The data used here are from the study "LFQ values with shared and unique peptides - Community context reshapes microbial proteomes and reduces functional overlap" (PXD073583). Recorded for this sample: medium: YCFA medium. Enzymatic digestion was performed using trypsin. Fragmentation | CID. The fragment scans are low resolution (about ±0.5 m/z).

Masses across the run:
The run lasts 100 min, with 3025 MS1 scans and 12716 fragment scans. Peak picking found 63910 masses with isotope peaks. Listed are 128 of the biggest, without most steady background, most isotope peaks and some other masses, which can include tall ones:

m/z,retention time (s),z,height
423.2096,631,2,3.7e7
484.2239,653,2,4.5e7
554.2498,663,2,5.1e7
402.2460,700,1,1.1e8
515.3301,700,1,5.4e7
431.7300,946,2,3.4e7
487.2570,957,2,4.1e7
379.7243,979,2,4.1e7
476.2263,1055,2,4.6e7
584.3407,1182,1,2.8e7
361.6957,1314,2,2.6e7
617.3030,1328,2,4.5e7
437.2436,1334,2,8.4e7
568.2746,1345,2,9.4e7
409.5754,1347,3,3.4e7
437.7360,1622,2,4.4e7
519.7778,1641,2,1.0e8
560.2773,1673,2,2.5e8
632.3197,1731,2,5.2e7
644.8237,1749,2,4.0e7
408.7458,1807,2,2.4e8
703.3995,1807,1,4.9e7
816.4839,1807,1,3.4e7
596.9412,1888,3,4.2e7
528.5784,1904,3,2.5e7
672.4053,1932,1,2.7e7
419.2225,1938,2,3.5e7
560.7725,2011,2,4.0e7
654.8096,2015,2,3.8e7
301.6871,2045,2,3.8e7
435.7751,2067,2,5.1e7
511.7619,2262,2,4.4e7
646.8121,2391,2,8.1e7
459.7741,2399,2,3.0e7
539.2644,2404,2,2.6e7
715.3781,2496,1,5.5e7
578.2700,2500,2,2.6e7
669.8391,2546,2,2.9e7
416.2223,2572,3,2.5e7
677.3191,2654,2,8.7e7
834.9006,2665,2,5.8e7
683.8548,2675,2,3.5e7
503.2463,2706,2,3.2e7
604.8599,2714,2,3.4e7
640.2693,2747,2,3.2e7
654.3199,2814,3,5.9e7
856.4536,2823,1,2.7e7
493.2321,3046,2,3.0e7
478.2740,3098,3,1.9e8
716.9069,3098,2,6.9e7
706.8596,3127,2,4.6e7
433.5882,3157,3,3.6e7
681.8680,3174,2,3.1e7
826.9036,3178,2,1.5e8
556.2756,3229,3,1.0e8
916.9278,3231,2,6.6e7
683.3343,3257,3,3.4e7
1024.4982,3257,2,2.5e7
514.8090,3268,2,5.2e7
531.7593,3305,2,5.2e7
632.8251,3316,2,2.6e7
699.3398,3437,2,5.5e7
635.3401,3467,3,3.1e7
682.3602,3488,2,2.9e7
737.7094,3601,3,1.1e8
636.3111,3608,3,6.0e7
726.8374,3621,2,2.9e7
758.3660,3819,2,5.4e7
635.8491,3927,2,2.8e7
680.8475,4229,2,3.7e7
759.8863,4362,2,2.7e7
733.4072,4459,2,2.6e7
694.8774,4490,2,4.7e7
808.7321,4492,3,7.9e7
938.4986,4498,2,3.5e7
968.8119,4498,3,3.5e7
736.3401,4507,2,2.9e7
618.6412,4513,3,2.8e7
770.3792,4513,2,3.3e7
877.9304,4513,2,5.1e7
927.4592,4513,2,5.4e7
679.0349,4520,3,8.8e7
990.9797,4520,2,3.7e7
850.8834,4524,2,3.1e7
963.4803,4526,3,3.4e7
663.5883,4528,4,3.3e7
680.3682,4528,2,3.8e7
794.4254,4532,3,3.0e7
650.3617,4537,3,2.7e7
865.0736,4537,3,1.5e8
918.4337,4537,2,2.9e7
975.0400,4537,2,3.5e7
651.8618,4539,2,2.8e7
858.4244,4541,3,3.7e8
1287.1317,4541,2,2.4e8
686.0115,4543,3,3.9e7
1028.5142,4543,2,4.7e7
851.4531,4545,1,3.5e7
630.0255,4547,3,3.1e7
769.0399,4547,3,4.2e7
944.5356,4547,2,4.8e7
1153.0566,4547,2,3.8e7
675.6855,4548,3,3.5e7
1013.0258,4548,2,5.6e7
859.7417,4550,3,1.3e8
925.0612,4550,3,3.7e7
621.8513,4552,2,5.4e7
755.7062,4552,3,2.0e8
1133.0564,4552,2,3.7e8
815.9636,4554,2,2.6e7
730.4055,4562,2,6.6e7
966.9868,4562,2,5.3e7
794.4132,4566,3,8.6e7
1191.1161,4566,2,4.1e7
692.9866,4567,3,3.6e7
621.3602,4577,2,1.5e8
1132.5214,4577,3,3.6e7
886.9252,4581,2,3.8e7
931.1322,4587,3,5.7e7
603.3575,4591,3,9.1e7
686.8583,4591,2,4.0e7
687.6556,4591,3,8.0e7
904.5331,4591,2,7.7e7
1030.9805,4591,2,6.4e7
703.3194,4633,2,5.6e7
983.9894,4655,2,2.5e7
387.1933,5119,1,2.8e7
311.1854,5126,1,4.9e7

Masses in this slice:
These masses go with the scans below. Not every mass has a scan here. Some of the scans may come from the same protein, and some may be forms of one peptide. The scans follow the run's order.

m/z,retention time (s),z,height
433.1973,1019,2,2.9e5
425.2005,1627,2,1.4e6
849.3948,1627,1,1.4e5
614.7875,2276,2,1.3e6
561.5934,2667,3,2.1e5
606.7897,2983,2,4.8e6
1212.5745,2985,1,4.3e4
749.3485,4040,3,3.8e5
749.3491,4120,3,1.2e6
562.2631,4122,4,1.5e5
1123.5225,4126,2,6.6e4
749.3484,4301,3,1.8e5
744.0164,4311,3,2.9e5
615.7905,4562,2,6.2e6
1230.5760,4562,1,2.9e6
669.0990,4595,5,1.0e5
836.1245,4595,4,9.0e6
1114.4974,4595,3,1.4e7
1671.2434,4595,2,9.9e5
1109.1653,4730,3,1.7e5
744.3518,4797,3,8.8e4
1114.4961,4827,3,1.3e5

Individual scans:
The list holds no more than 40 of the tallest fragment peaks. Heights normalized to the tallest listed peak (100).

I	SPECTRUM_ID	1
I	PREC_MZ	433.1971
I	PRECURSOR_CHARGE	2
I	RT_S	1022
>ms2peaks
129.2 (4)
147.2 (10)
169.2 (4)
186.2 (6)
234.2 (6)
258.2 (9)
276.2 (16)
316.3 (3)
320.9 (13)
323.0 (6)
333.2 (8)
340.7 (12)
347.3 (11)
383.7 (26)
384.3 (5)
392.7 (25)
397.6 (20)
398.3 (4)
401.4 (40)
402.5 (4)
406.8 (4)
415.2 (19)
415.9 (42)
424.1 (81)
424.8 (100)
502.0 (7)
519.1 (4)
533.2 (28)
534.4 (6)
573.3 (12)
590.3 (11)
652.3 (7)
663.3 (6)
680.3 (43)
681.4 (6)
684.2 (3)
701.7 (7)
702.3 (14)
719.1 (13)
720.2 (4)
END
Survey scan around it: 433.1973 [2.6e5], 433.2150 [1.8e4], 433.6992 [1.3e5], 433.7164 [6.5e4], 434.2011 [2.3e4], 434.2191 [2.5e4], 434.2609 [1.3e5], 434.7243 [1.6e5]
Assigned peaks:
147.2: y1
276.2: y2
347.3: y3
533.2: y4
680.3: y5
340.7: y5++
397.6: y6++
186.2: b2
333.2: b3
519.1: b4
590.3: b5
719.1: b6
129.2: y1-H2O
663.3: y5-NH3
169.2: b2-NH3
316.3: b3-NH3
573.3: b5-NH3
702.3: b6-NH3
258.2: y2-H2O or y4-H2O++
424.1: parent-H2O++
534.4: y4 isotope
681.4: y5 isotope
720.2: b6 isotope
Candidate: ANM[Oxidation]WAEK
Posterior probability: 99%
Lower-ranked matches: none close
Protein: Putative endopeptidase (SAMN02745229_03745, A0A1M6EM26, Butyrivibrio fibrisolvens)

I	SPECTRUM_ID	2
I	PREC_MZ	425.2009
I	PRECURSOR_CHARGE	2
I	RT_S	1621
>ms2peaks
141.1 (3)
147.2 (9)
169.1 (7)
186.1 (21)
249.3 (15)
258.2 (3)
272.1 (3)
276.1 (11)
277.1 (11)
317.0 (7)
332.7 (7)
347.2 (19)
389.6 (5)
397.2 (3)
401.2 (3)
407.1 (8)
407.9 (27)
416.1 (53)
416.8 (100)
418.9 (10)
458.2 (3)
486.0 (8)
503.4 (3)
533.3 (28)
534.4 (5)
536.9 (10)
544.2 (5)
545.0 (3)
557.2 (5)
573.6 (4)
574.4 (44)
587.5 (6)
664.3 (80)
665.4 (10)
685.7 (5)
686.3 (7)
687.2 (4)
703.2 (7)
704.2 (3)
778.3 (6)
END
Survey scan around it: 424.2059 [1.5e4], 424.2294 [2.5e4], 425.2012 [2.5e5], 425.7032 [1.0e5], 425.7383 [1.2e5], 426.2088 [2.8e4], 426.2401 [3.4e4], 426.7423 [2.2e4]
Against scan 1, this peptide measures about 15.99 Da lighter. Shared peaks include that scan's b2, y1, y2, y3 and y4. Shifted by that mass, divided by the ion's charge: scan 1's b5 to 574.4, b6 to 703.2, y5 to 664.3, y5++ to 332.7.
Assigned peaks:
147.2: y1
276.1: y2
347.2: y3
533.3: y4
664.3: y5
332.7: y5++
778.3: y6
186.1: b2
574.4: b5
703.2: b6
169.1: b2-NH3
557.2: b5-NH3
686.3: b6-NH3
416.1: parent-H2O++
534.4: y4 isotope
665.4: y5 isotope
687.2: b6-NH3 isotope
704.2: b6 isotope
Candidate: ANMWAEK
Posterior probability: 99%
Lower-ranked matches: none close
Protein: Putative endopeptidase (SAMN02745229_03745, A0A1M6EM26, Butyrivibrio fibrisolvens)

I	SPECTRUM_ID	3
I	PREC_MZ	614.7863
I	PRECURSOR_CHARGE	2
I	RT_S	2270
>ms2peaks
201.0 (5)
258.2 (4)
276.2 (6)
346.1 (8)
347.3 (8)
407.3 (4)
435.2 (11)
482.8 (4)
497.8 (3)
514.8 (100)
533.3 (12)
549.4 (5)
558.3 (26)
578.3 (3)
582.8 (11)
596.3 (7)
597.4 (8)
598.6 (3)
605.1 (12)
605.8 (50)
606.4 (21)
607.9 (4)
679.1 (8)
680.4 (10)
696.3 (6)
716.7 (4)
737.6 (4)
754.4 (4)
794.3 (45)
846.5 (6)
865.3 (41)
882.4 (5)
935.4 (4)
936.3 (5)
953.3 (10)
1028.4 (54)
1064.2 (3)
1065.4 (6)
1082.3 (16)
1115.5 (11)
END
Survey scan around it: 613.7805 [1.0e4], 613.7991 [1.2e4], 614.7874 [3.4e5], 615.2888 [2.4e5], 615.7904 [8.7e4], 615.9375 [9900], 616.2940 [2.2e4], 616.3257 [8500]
Against scan 1, the neutral mass is about 363.18 Da heavier. Shared peaks include that scan's y2, y3, y4 and y5. Shifted by that mass: that scan's b3 to 696.3 (b6 here), b4 to 882.4 (b7 here), b5 to 953.3 (b8 here), b6 to 1082.3 (b9 here).
Assigned peaks:
276.2: y2
347.3: y3
533.3: y4
680.4: y5
794.3: y6
865.3: y7
1028.4: y8
514.8: y8++
1115.5: y9
558.3: y9++
201.0: b2
435.2: b4
696.3: b6
882.4: b7
953.3: b8
1082.3: b9
258.2: y2-H2O
346.1: b3-H2O
935.4: b8-H2O
936.3: b8-NH3
1065.4: b9-NH3
407.3: a4
605.8: parent-H2O++
Candidate: ISYANM[Oxidation]WAEK
Posterior probability: 99%
Lower-ranked matches: none close
Protein: Putative endopeptidase (SAMN02745229_03745, A0A1M6EM26, Butyrivibrio fibrisolvens)

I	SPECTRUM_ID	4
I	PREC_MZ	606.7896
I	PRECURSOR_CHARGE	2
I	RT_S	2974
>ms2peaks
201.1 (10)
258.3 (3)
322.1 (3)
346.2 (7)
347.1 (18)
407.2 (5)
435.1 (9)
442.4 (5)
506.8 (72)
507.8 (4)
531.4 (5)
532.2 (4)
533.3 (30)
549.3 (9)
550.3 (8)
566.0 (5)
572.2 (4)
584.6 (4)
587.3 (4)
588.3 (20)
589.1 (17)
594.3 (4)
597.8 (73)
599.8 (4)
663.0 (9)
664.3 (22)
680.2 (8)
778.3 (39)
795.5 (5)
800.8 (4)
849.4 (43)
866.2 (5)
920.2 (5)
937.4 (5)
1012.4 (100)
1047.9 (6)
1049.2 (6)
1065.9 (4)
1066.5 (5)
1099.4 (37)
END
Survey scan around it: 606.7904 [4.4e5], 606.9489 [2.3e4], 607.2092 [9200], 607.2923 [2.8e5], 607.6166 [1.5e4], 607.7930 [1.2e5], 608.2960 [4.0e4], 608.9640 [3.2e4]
Against scan 3, this peptide measures about 15.99 Da lighter. Shared peaks include that scan's b2, b4, y3 and y4. Moved by the same mass: scan 3's b6 to 680.2, b7 to 866.2, b8 to 937.4, b9 to 1066.5, y5 to 664.3.
Assigned peaks:
347.1: y3
533.3: y4
664.3: y5
778.3: y6
849.4: y7
1012.4: y8
506.8: y8++
1099.4: y9
201.1: b2
435.1: b4
549.3: b5
680.2: b6
866.2: b7
937.4: b8
1066.5: b9
258.3: y2-H2O
346.2: b3-H2O
531.4: b5-H2O
407.2: a4
597.8: parent-H2O++
Candidate: ISYANMWAEK
Posterior probability: 99%
Lower-ranked matches: none close
Protein: Putative endopeptidase (SAMN02745229_03745, A0A1M6EM26, Butyrivibrio fibrisolvens)

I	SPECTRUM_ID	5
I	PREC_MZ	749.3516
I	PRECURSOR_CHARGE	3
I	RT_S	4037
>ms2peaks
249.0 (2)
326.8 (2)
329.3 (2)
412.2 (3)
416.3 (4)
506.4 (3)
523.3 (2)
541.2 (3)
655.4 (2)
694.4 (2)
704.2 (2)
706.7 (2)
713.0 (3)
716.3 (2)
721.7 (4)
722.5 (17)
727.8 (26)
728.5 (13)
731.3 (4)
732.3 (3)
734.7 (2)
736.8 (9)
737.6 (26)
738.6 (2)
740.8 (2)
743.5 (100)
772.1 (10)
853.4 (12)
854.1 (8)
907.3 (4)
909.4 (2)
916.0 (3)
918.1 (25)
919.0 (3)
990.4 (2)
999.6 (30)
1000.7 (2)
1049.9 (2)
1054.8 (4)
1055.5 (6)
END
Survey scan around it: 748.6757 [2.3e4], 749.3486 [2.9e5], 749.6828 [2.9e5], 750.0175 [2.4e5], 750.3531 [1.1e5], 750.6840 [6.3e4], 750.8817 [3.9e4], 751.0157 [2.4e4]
Assigned peaks:
416.3: y4
326.8: y6++
506.4: y9++
736.8: y13++
772.1: y14++
853.4: y15++
918.1: y16++
999.6: y17++
249.0: b2
412.2: b3
541.2: b4
704.2: b5
916.0: b15++
523.3: b4-H2O
731.3: b12-H2O++
727.8: y13-NH3++ or y13-H2O++
743.5: parent-H2O+++
Candidate: M[Oxidation]TYEYASM[Oxidation]LLMLDVHSPGR
Posterior probability: 75%
Lower-ranked matches: M[Oxidation]TYEYASMLLM[Oxidation]LDVHSPGR 25%
The site of the modification is ambiguous.
Protein: Putative endopeptidase (SAMN02745229_03745, A0A1M6EM26, Butyrivibrio fibrisolvens)

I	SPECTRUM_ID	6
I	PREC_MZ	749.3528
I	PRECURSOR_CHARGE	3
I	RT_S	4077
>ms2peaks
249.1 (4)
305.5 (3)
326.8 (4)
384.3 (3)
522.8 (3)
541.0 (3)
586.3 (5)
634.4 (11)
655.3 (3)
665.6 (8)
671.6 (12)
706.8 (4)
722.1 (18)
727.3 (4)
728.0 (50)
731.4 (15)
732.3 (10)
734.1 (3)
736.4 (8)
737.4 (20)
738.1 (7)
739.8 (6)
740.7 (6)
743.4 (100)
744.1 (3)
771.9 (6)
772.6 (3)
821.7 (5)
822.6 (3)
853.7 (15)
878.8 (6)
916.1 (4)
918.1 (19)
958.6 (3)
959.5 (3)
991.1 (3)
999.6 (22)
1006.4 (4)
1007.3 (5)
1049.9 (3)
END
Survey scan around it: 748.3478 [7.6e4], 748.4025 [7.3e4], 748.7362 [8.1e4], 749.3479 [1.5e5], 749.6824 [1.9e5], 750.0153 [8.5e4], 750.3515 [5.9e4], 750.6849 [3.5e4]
Assigned peaks:
326.8: y6++
736.4: y13++
771.9: y14++
853.7: y15++
918.1: y16++
999.6: y17++
1049.9: y18++
249.1: b2
541.0: b4
916.1: b15++
634.4: y6-H2O
731.4: b12-H2O++
743.4: parent-H2O+++
Candidate: M[Oxidation]TYEYASM[Oxidation]LLMLDVHSPGR
Posterior probability: 50%
Lower-ranked matches: M[Oxidation]TYEYASMLLM[Oxidation]LDVHSPGR 40%
The site of the modification is ambiguous.
Protein: Putative endopeptidase (SAMN02745229_03745, A0A1M6EM26, Butyrivibrio fibrisolvens)

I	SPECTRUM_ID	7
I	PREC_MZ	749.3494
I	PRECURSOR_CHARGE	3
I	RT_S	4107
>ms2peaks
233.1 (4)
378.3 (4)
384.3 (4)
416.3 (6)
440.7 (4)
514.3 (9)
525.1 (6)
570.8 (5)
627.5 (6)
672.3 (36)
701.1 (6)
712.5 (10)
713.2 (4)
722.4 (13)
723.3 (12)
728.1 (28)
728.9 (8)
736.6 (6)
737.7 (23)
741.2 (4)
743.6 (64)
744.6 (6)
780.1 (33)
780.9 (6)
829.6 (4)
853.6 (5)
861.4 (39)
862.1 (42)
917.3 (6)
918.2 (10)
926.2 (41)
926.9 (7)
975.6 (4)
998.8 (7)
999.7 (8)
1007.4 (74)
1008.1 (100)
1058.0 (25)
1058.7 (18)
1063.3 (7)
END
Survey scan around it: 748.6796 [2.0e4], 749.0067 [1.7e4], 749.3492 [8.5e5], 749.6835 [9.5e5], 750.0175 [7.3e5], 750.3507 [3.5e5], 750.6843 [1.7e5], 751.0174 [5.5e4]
Assigned peaks:
416.3: y4
384.3: y7++
440.7: y8++
514.3: y9++
570.8: y10++
627.5: y11++
701.1: y12++
780.1: y14++
861.4: y15++
926.2: y16++
1007.4: y17++
672.3: y17+++
1058.0: y18++
233.1: b2
525.1: b4
378.3: b3-H2O
741.2: b6-H2O
743.6: parent-H2O+++
Candidate: MTYEYASM[Oxidation]LLM[Oxidation]LDVHSPGR
Posterior probability: 99%
Lower-ranked matches: none close
Protein: Putative endopeptidase (SAMN02745229_03745, A0A1M6EM26, Butyrivibrio fibrisolvens)

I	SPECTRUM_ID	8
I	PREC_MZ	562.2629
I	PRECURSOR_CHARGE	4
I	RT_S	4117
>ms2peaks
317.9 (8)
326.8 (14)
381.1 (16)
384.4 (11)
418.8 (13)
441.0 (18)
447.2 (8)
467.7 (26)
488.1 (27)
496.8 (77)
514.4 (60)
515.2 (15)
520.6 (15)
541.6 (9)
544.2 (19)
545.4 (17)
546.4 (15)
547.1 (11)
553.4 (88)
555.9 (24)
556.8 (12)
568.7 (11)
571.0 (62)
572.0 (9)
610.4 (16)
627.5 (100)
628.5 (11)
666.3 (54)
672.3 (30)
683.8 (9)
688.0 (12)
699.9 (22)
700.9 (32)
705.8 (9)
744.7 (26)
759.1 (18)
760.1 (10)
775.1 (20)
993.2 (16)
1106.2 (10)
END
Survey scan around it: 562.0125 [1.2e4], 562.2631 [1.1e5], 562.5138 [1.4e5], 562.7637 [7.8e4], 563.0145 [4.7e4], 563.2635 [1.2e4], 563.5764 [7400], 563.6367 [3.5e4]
Same neutral mass as scan 7, in a different charge state and at about the same time. The peaks in common include scan 7's y7++, y9++, y10++, y11++ and y12++.
Assigned peaks:
326.8: y6++
384.4: y7++
514.4: y9++
571.0: y10++
381.1: y10+++
627.5: y11++
418.8: y11+++
700.9: y12++
467.7: y12+++
744.7: y13++
496.8: y13+++
520.6: y14+++
705.8: y18+++
688.0: b5
759.1: b6
993.2: b8
1106.2: b9
610.4: b10++
683.8: b11++
553.4: y5 or b9++
760.1: b6 isotope
Candidate: MTYEYASM[Oxidation]LLM[Oxidation]LDVHSPGR
Posterior probability: 95%
Lower-ranked matches: M[Oxidation]TYEYASMLLM[Oxidation]LDVHSPGR 5%
The site of the modification is ambiguous.
Protein: Putative endopeptidase (SAMN02745229_03745, A0A1M6EM26, Butyrivibrio fibrisolvens)

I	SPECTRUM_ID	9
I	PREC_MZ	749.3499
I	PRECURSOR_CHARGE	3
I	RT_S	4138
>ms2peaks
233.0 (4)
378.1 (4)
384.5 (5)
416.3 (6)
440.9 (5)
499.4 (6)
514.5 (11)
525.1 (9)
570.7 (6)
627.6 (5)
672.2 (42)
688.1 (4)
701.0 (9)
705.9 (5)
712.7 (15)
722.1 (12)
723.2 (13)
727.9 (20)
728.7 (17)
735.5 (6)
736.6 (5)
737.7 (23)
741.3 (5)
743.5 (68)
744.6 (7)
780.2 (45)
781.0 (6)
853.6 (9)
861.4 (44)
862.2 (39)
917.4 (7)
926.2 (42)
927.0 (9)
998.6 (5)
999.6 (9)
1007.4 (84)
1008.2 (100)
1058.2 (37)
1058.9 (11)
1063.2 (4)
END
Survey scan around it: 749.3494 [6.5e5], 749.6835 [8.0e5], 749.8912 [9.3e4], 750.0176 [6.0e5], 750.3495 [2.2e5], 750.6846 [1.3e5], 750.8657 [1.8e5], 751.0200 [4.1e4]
Same precursor as scan 7. The peaks in common include that scan's y11++, y12++, y14++, y15++, y16++, y17++, y17+++ and y18++.
Assigned peaks:
416.3: y4
384.5: y7++
440.9: y8++
514.5: y9++
570.7: y10++
627.6: y11++
701.0: y12++
780.2: y14++
861.4: y15++
926.2: y16++
1007.4: y17++
672.2: y17+++
1058.2: y18++
705.9: y18+++
233.0: b2
525.1: b4
688.1: b5
1008.2: b17++
735.5: y13-H2O++
998.6: y17-H2O++
378.1: b3-H2O
741.3: b6-H2O
743.5: parent-H2O+++
Candidate: MTYEYASM[Oxidation]LLM[Oxidation]LDVHSPGR
Posterior probability: 99%
Lower-ranked matches: none close
Protein: Putative endopeptidase (SAMN02745229_03745, A0A1M6EM26, Butyrivibrio fibrisolvens)

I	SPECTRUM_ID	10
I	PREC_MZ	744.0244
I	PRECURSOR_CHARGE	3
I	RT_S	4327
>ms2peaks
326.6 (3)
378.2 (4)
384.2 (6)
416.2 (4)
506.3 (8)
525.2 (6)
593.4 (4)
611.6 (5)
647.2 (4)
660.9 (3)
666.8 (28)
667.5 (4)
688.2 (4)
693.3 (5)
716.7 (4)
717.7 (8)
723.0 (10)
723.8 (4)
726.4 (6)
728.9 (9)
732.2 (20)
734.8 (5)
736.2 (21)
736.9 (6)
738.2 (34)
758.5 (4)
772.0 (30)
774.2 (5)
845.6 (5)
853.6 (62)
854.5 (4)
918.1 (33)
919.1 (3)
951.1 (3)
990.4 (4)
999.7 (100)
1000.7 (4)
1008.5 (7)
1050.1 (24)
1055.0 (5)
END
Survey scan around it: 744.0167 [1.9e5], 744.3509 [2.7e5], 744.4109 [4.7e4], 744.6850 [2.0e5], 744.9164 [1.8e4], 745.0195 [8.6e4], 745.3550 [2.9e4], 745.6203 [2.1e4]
Relative to scan 8, the neutral mass is about 15.97 Da lighter. Recurring here: scan 8's b5 and y7++. Moved by the same mass, divided by the ion's charge: scan 8's y9++ to 506.3, y13++ to 736.2.
Assigned peaks:
416.2: y4
384.2: y7++
506.3: y9++
736.2: y13++
772.0: y14++
853.6: y15++
918.1: y16++
999.7: y17++
1050.1: y18++
525.2: b4
688.2: b5
732.2: b12++
378.2: b3-H2O
666.8: y17+++ or b11-H2O++
738.2: parent-H2O+++
Candidate: MTYEYASM[Oxidation]LLMLDVHSPGR
Posterior probability: 75%
Lower-ranked matches: MTYEYASMLLM[Oxidation]LDVHSPGR 15%
The site of the modification is ambiguous.
Protein: Putative endopeptidase (SAMN02745229_03745, A0A1M6EM26, Butyrivibrio fibrisolvens)

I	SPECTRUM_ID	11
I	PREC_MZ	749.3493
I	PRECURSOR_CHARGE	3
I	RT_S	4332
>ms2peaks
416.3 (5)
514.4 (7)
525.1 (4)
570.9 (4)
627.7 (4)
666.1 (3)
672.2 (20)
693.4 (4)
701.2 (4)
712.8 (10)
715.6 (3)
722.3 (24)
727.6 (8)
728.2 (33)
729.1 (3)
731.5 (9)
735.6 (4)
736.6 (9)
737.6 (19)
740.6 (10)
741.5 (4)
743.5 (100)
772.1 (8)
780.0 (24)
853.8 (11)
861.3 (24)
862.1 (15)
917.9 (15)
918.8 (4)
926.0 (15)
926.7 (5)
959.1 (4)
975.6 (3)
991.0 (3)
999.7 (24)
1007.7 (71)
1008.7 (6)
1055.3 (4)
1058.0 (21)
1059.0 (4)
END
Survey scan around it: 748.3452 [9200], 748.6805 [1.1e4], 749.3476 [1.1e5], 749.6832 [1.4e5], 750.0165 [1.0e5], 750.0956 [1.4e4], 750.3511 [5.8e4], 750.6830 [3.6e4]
The same precursor as scan 7, but 4 min later. The peaks in common include scan 7's y11++, y12++, y14++, y15++, y16++, y17++, y17+++ and y18++.
Assigned peaks:
416.3: y4
570.9: y10++
627.7: y11++
701.2: y12++
780.0: y14++
861.3: y15++
926.0: y16++
1007.7: y17++
672.2: y17+++
1058.0: y18++
525.1: b4
740.6: b12++
731.5: b12-H2O++
743.5: parent-H2O+++
Candidate: MTYEYASM[Oxidation]LLM[Oxidation]LDVHSPGR
Posterior probability: 98%
Lower-ranked matches: none close
Protein: Putative endopeptidase (SAMN02745229_03745, A0A1M6EM26, Butyrivibrio fibrisolvens)

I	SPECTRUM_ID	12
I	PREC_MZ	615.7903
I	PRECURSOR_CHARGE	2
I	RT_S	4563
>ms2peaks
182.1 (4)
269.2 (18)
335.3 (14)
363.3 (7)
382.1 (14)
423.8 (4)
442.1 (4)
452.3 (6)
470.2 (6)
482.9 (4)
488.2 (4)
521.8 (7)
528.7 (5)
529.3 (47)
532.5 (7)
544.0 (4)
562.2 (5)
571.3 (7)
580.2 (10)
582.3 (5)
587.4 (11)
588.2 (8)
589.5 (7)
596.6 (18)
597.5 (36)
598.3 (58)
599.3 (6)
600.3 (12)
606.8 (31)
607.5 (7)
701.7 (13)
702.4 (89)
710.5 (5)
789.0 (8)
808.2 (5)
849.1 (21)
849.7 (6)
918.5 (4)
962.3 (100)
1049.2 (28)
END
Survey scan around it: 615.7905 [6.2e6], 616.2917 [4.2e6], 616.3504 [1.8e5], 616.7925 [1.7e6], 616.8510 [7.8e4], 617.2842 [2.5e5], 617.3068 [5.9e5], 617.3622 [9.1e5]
Assigned peaks:
182.1: y1
269.2: y2
382.1: y3
529.3: y4
789.0: y6
442.1: b4
571.3: b5
702.4: b6
849.1: b7
962.3: b8
1049.2: b9
606.8: parent-H2O++
Candidate: EALQEMFISY
Posterior probability: 99%
Lower-ranked matches: none close
Protein: Putative endopeptidase (SAMN02745229_03745, A0A1M6EM26, Butyrivibrio fibrisolvens)

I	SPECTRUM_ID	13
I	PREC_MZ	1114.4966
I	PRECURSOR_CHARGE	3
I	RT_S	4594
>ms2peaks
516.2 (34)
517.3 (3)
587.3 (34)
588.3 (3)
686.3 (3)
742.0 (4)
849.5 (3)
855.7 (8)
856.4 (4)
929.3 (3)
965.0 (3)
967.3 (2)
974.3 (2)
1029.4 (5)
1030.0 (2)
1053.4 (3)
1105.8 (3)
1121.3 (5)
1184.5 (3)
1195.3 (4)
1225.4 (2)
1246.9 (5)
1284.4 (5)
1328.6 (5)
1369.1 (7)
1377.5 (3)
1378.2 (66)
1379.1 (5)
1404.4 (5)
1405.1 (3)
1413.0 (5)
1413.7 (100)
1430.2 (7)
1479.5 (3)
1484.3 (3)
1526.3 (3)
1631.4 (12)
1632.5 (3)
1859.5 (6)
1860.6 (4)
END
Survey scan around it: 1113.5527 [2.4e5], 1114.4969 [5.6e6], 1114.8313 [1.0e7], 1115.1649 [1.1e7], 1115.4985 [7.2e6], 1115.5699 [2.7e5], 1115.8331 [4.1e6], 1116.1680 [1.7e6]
Assigned peaks:
516.2: y4
587.3: y5
686.3: y6
1053.4: y9
1225.4: y11
742.0: y13++
855.7: y15++
929.3: y16++
965.0: y17++
1029.4: y18++
1184.5: y20++
1430.2: y25++
1479.5: y26++
974.3: b10
1121.3: b11
1284.4: b12
1631.4: b15
1246.9: b23++
1328.6: b24++
1378.2: b25++
1377.5: y24-H2O++
1369.1: b25-H2O++
1413.7: b26++ or b13
517.3: y4 isotope
588.3: y5 isotope
1632.5: b15 isotope
Candidate: VNAVVSSMDAFYEAFDIQEGDGM[Oxidation]YVAPEDR
Posterior probability: 99%
Lower-ranked matches: none close
Protein: Putative endopeptidase (SAMN02745229_03745, A0A1M6EM26, Butyrivibrio fibrisolvens)

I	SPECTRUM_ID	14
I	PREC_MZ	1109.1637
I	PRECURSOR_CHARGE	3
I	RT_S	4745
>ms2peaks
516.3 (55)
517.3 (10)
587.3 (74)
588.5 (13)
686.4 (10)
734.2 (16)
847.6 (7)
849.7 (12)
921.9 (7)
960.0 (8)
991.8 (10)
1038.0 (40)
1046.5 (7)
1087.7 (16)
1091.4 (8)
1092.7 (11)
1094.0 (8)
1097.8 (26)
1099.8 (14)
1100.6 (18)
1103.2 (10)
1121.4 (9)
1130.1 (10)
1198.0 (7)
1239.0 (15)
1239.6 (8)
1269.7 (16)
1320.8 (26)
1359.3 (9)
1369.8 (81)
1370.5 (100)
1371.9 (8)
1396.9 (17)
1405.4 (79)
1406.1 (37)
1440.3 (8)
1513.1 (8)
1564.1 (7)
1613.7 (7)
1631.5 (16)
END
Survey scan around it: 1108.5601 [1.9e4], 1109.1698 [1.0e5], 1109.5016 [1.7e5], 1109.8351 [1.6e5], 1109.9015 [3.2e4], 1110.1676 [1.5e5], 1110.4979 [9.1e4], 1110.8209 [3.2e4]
Against scan 13, this peptide measures about 16.00 Da lighter. Recurring here: that scan's b11, y4, y5 and y6. Shifted by that mass, divided by the ion's charge: scan 13's b23++ to 1239.0, b24++ to 1320.8, b25++ to 1370.5, y13++ to 734.2.
Assigned peaks:
516.3: y4
587.3: y5
686.4: y6
849.7: y7
734.2: y13++
1103.2: y19++
1269.7: y22++
1121.4: b11
1087.7: b20++
1239.0: b23++
1320.8: b24++
1370.5: b25++
1405.4: b26++
1094.0: y19-H2O++
1396.9: b26-H2O++
517.3: y4 isotope
Candidate: VNAVVSSMDAFYEAFDIQEGDGMYVAPEDR
Posterior probability: 90%
Lower-ranked matches: none close
Protein: Putative endopeptidase (SAMN02745229_03745, A0A1M6EM26, Butyrivibrio fibrisolvens)

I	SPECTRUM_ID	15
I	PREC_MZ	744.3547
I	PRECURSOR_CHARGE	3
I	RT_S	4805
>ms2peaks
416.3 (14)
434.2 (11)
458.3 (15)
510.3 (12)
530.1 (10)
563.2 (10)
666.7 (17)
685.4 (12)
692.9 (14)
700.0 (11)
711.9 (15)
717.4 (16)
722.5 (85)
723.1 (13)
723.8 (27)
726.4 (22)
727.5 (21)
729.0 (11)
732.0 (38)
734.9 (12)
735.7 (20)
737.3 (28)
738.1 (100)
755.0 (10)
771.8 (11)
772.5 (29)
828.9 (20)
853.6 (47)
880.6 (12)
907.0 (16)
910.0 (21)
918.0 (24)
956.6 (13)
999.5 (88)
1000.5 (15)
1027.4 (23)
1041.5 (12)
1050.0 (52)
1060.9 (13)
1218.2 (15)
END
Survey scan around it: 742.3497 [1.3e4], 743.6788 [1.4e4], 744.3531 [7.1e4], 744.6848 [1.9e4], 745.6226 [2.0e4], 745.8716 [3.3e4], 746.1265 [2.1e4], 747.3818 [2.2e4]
Assigned peaks:
416.3: y4
880.6: y8
1027.4: y9
692.9: y12++
771.8: y14++
853.6: y15++
918.0: y16++
999.5: y17++
1050.0: y18++
732.0: b12++
666.7: y17+++ or b11-H2O++
738.1: parent-H2O+++
Candidate: MTYEYASMLLM[Oxidation]LDVHSPGR via the M+1 peak
Posterior probability: 80%
Lower-ranked matches: MTYEYASM[Oxidation]LLMLDVHSPGR via the M+1 peak 20%
The site of the modification is ambiguous.
Protein: Putative endopeptidase (SAMN02745229_03745, A0A1M6EM26, Butyrivibrio fibrisolvens)

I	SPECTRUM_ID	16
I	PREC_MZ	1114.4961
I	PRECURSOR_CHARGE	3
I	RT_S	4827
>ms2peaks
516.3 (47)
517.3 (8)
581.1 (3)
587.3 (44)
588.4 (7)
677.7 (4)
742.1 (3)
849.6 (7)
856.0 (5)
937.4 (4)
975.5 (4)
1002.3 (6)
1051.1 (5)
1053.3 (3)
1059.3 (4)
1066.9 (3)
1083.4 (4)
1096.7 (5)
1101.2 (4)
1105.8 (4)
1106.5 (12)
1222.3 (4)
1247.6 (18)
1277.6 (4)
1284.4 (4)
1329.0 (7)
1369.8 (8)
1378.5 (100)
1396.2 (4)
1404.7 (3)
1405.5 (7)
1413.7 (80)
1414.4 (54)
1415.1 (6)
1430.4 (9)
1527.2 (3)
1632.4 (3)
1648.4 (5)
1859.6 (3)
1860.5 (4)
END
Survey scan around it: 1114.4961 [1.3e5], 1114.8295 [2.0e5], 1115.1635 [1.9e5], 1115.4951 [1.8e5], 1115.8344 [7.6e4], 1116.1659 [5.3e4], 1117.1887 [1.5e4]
Same precursor as scan 13, but 4 min later. The peaks in common include scan 13's b25++, y4, y5, y13++, y15++ and y25++.
Assigned peaks:
516.3: y4
587.3: y5
677.7: y12++
742.1: y13++
856.0: y15++
1277.6: y22++
1430.4: y25++
1059.3: b19++
1378.5: b25++
1404.7: b26-H2O++
1413.7: b13 or b26++
517.3: y4 isotope
588.4: y5 isotope
Candidate: VNAVVSSMDAFYEAFDIQEGDGM[Oxidation]YVAPEDR
Posterior probability: 85%
Lower-ranked matches: none close
Protein: Putative endopeptidase (SAMN02745229_03745, A0A1M6EM26, Butyrivibrio fibrisolvens)

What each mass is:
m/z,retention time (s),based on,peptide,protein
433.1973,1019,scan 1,ANM[Oxidation]WAEK,Putative endopeptidase (A0A1M6EM26)
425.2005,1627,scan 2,ANMWAEK,Putative endopeptidase (A0A1M6EM26)
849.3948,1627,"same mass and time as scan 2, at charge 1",ANMWAEK,Putative endopeptidase (A0A1M6EM26)
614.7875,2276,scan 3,ISYANM[Oxidation]WAEK,Putative endopeptidase (A0A1M6EM26)
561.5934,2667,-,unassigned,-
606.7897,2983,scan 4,ISYANMWAEK,Putative endopeptidase (A0A1M6EM26)
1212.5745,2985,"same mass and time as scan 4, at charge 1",ISYANMWAEK,Putative endopeptidase (A0A1M6EM26)
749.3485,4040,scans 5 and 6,M[Oxidation]TYEYASM[Oxidation]LLMLDVHSPGR (site uncertain),Putative endopeptidase (A0A1M6EM26)
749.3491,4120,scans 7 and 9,MTYEYASM[Oxidation]LLM[Oxidation]LDVHSPGR,Putative endopeptidase (A0A1M6EM26)
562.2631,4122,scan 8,MTYEYASM[Oxidation]LLM[Oxidation]LDVHSPGR (site uncertain),Putative endopeptidase (A0A1M6EM26)
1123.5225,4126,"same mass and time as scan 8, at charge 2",MTYEYASM[Oxidation]LLM[Oxidation]LDVHSPGR (site uncertain),Putative endopeptidase (A0A1M6EM26)
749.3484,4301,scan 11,MTYEYASM[Oxidation]LLM[Oxidation]LDVHSPGR,Putative endopeptidase (A0A1M6EM26)
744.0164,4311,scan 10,MTYEYASM[Oxidation]LLMLDVHSPGR (site uncertain),Putative endopeptidase (A0A1M6EM26)
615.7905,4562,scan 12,EALQEMFISY,Putative endopeptidase (A0A1M6EM26)
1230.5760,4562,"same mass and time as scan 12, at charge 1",EALQEMFISY,Putative endopeptidase (A0A1M6EM26)
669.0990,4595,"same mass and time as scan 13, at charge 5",VNAVVSSMDAFYEAFDIQEGDGM[Oxidation]YVAPEDR,Putative endopeptidase (A0A1M6EM26)
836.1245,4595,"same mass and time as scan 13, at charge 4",VNAVVSSMDAFYEAFDIQEGDGM[Oxidation]YVAPEDR,Putative endopeptidase (A0A1M6EM26)
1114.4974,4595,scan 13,VNAVVSSMDAFYEAFDIQEGDGM[Oxidation]YVAPEDR,Putative endopeptidase (A0A1M6EM26)
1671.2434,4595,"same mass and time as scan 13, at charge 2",VNAVVSSMDAFYEAFDIQEGDGM[Oxidation]YVAPEDR,Putative endopeptidase (A0A1M6EM26)
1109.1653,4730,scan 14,VNAVVSSMDAFYEAFDIQEGDGMYVAPEDR,Putative endopeptidase (A0A1M6EM26)
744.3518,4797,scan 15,MTYEYASMLLM[Oxidation]LDVHSPGR via the M+1 peak (site uncertain),Putative endopeptidase (A0A1M6EM26)
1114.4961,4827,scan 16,VNAVVSSMDAFYEAFDIQEGDGM[Oxidation]YVAPEDR,Putative endopeptidase (A0A1M6EM26)

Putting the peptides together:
- Scans 1, 2, 3, 4, 5, 6, 7, 8, 9, 10, 11, 12, 13, 14, 15 and 16: 5 peptides of Putative endopeptidase (SAMN02745229_03745, A0A1M6EM26, Butyrivibrio fibrisolvens). These scans cover residues 613-648 and 651-680 of its 685 residues.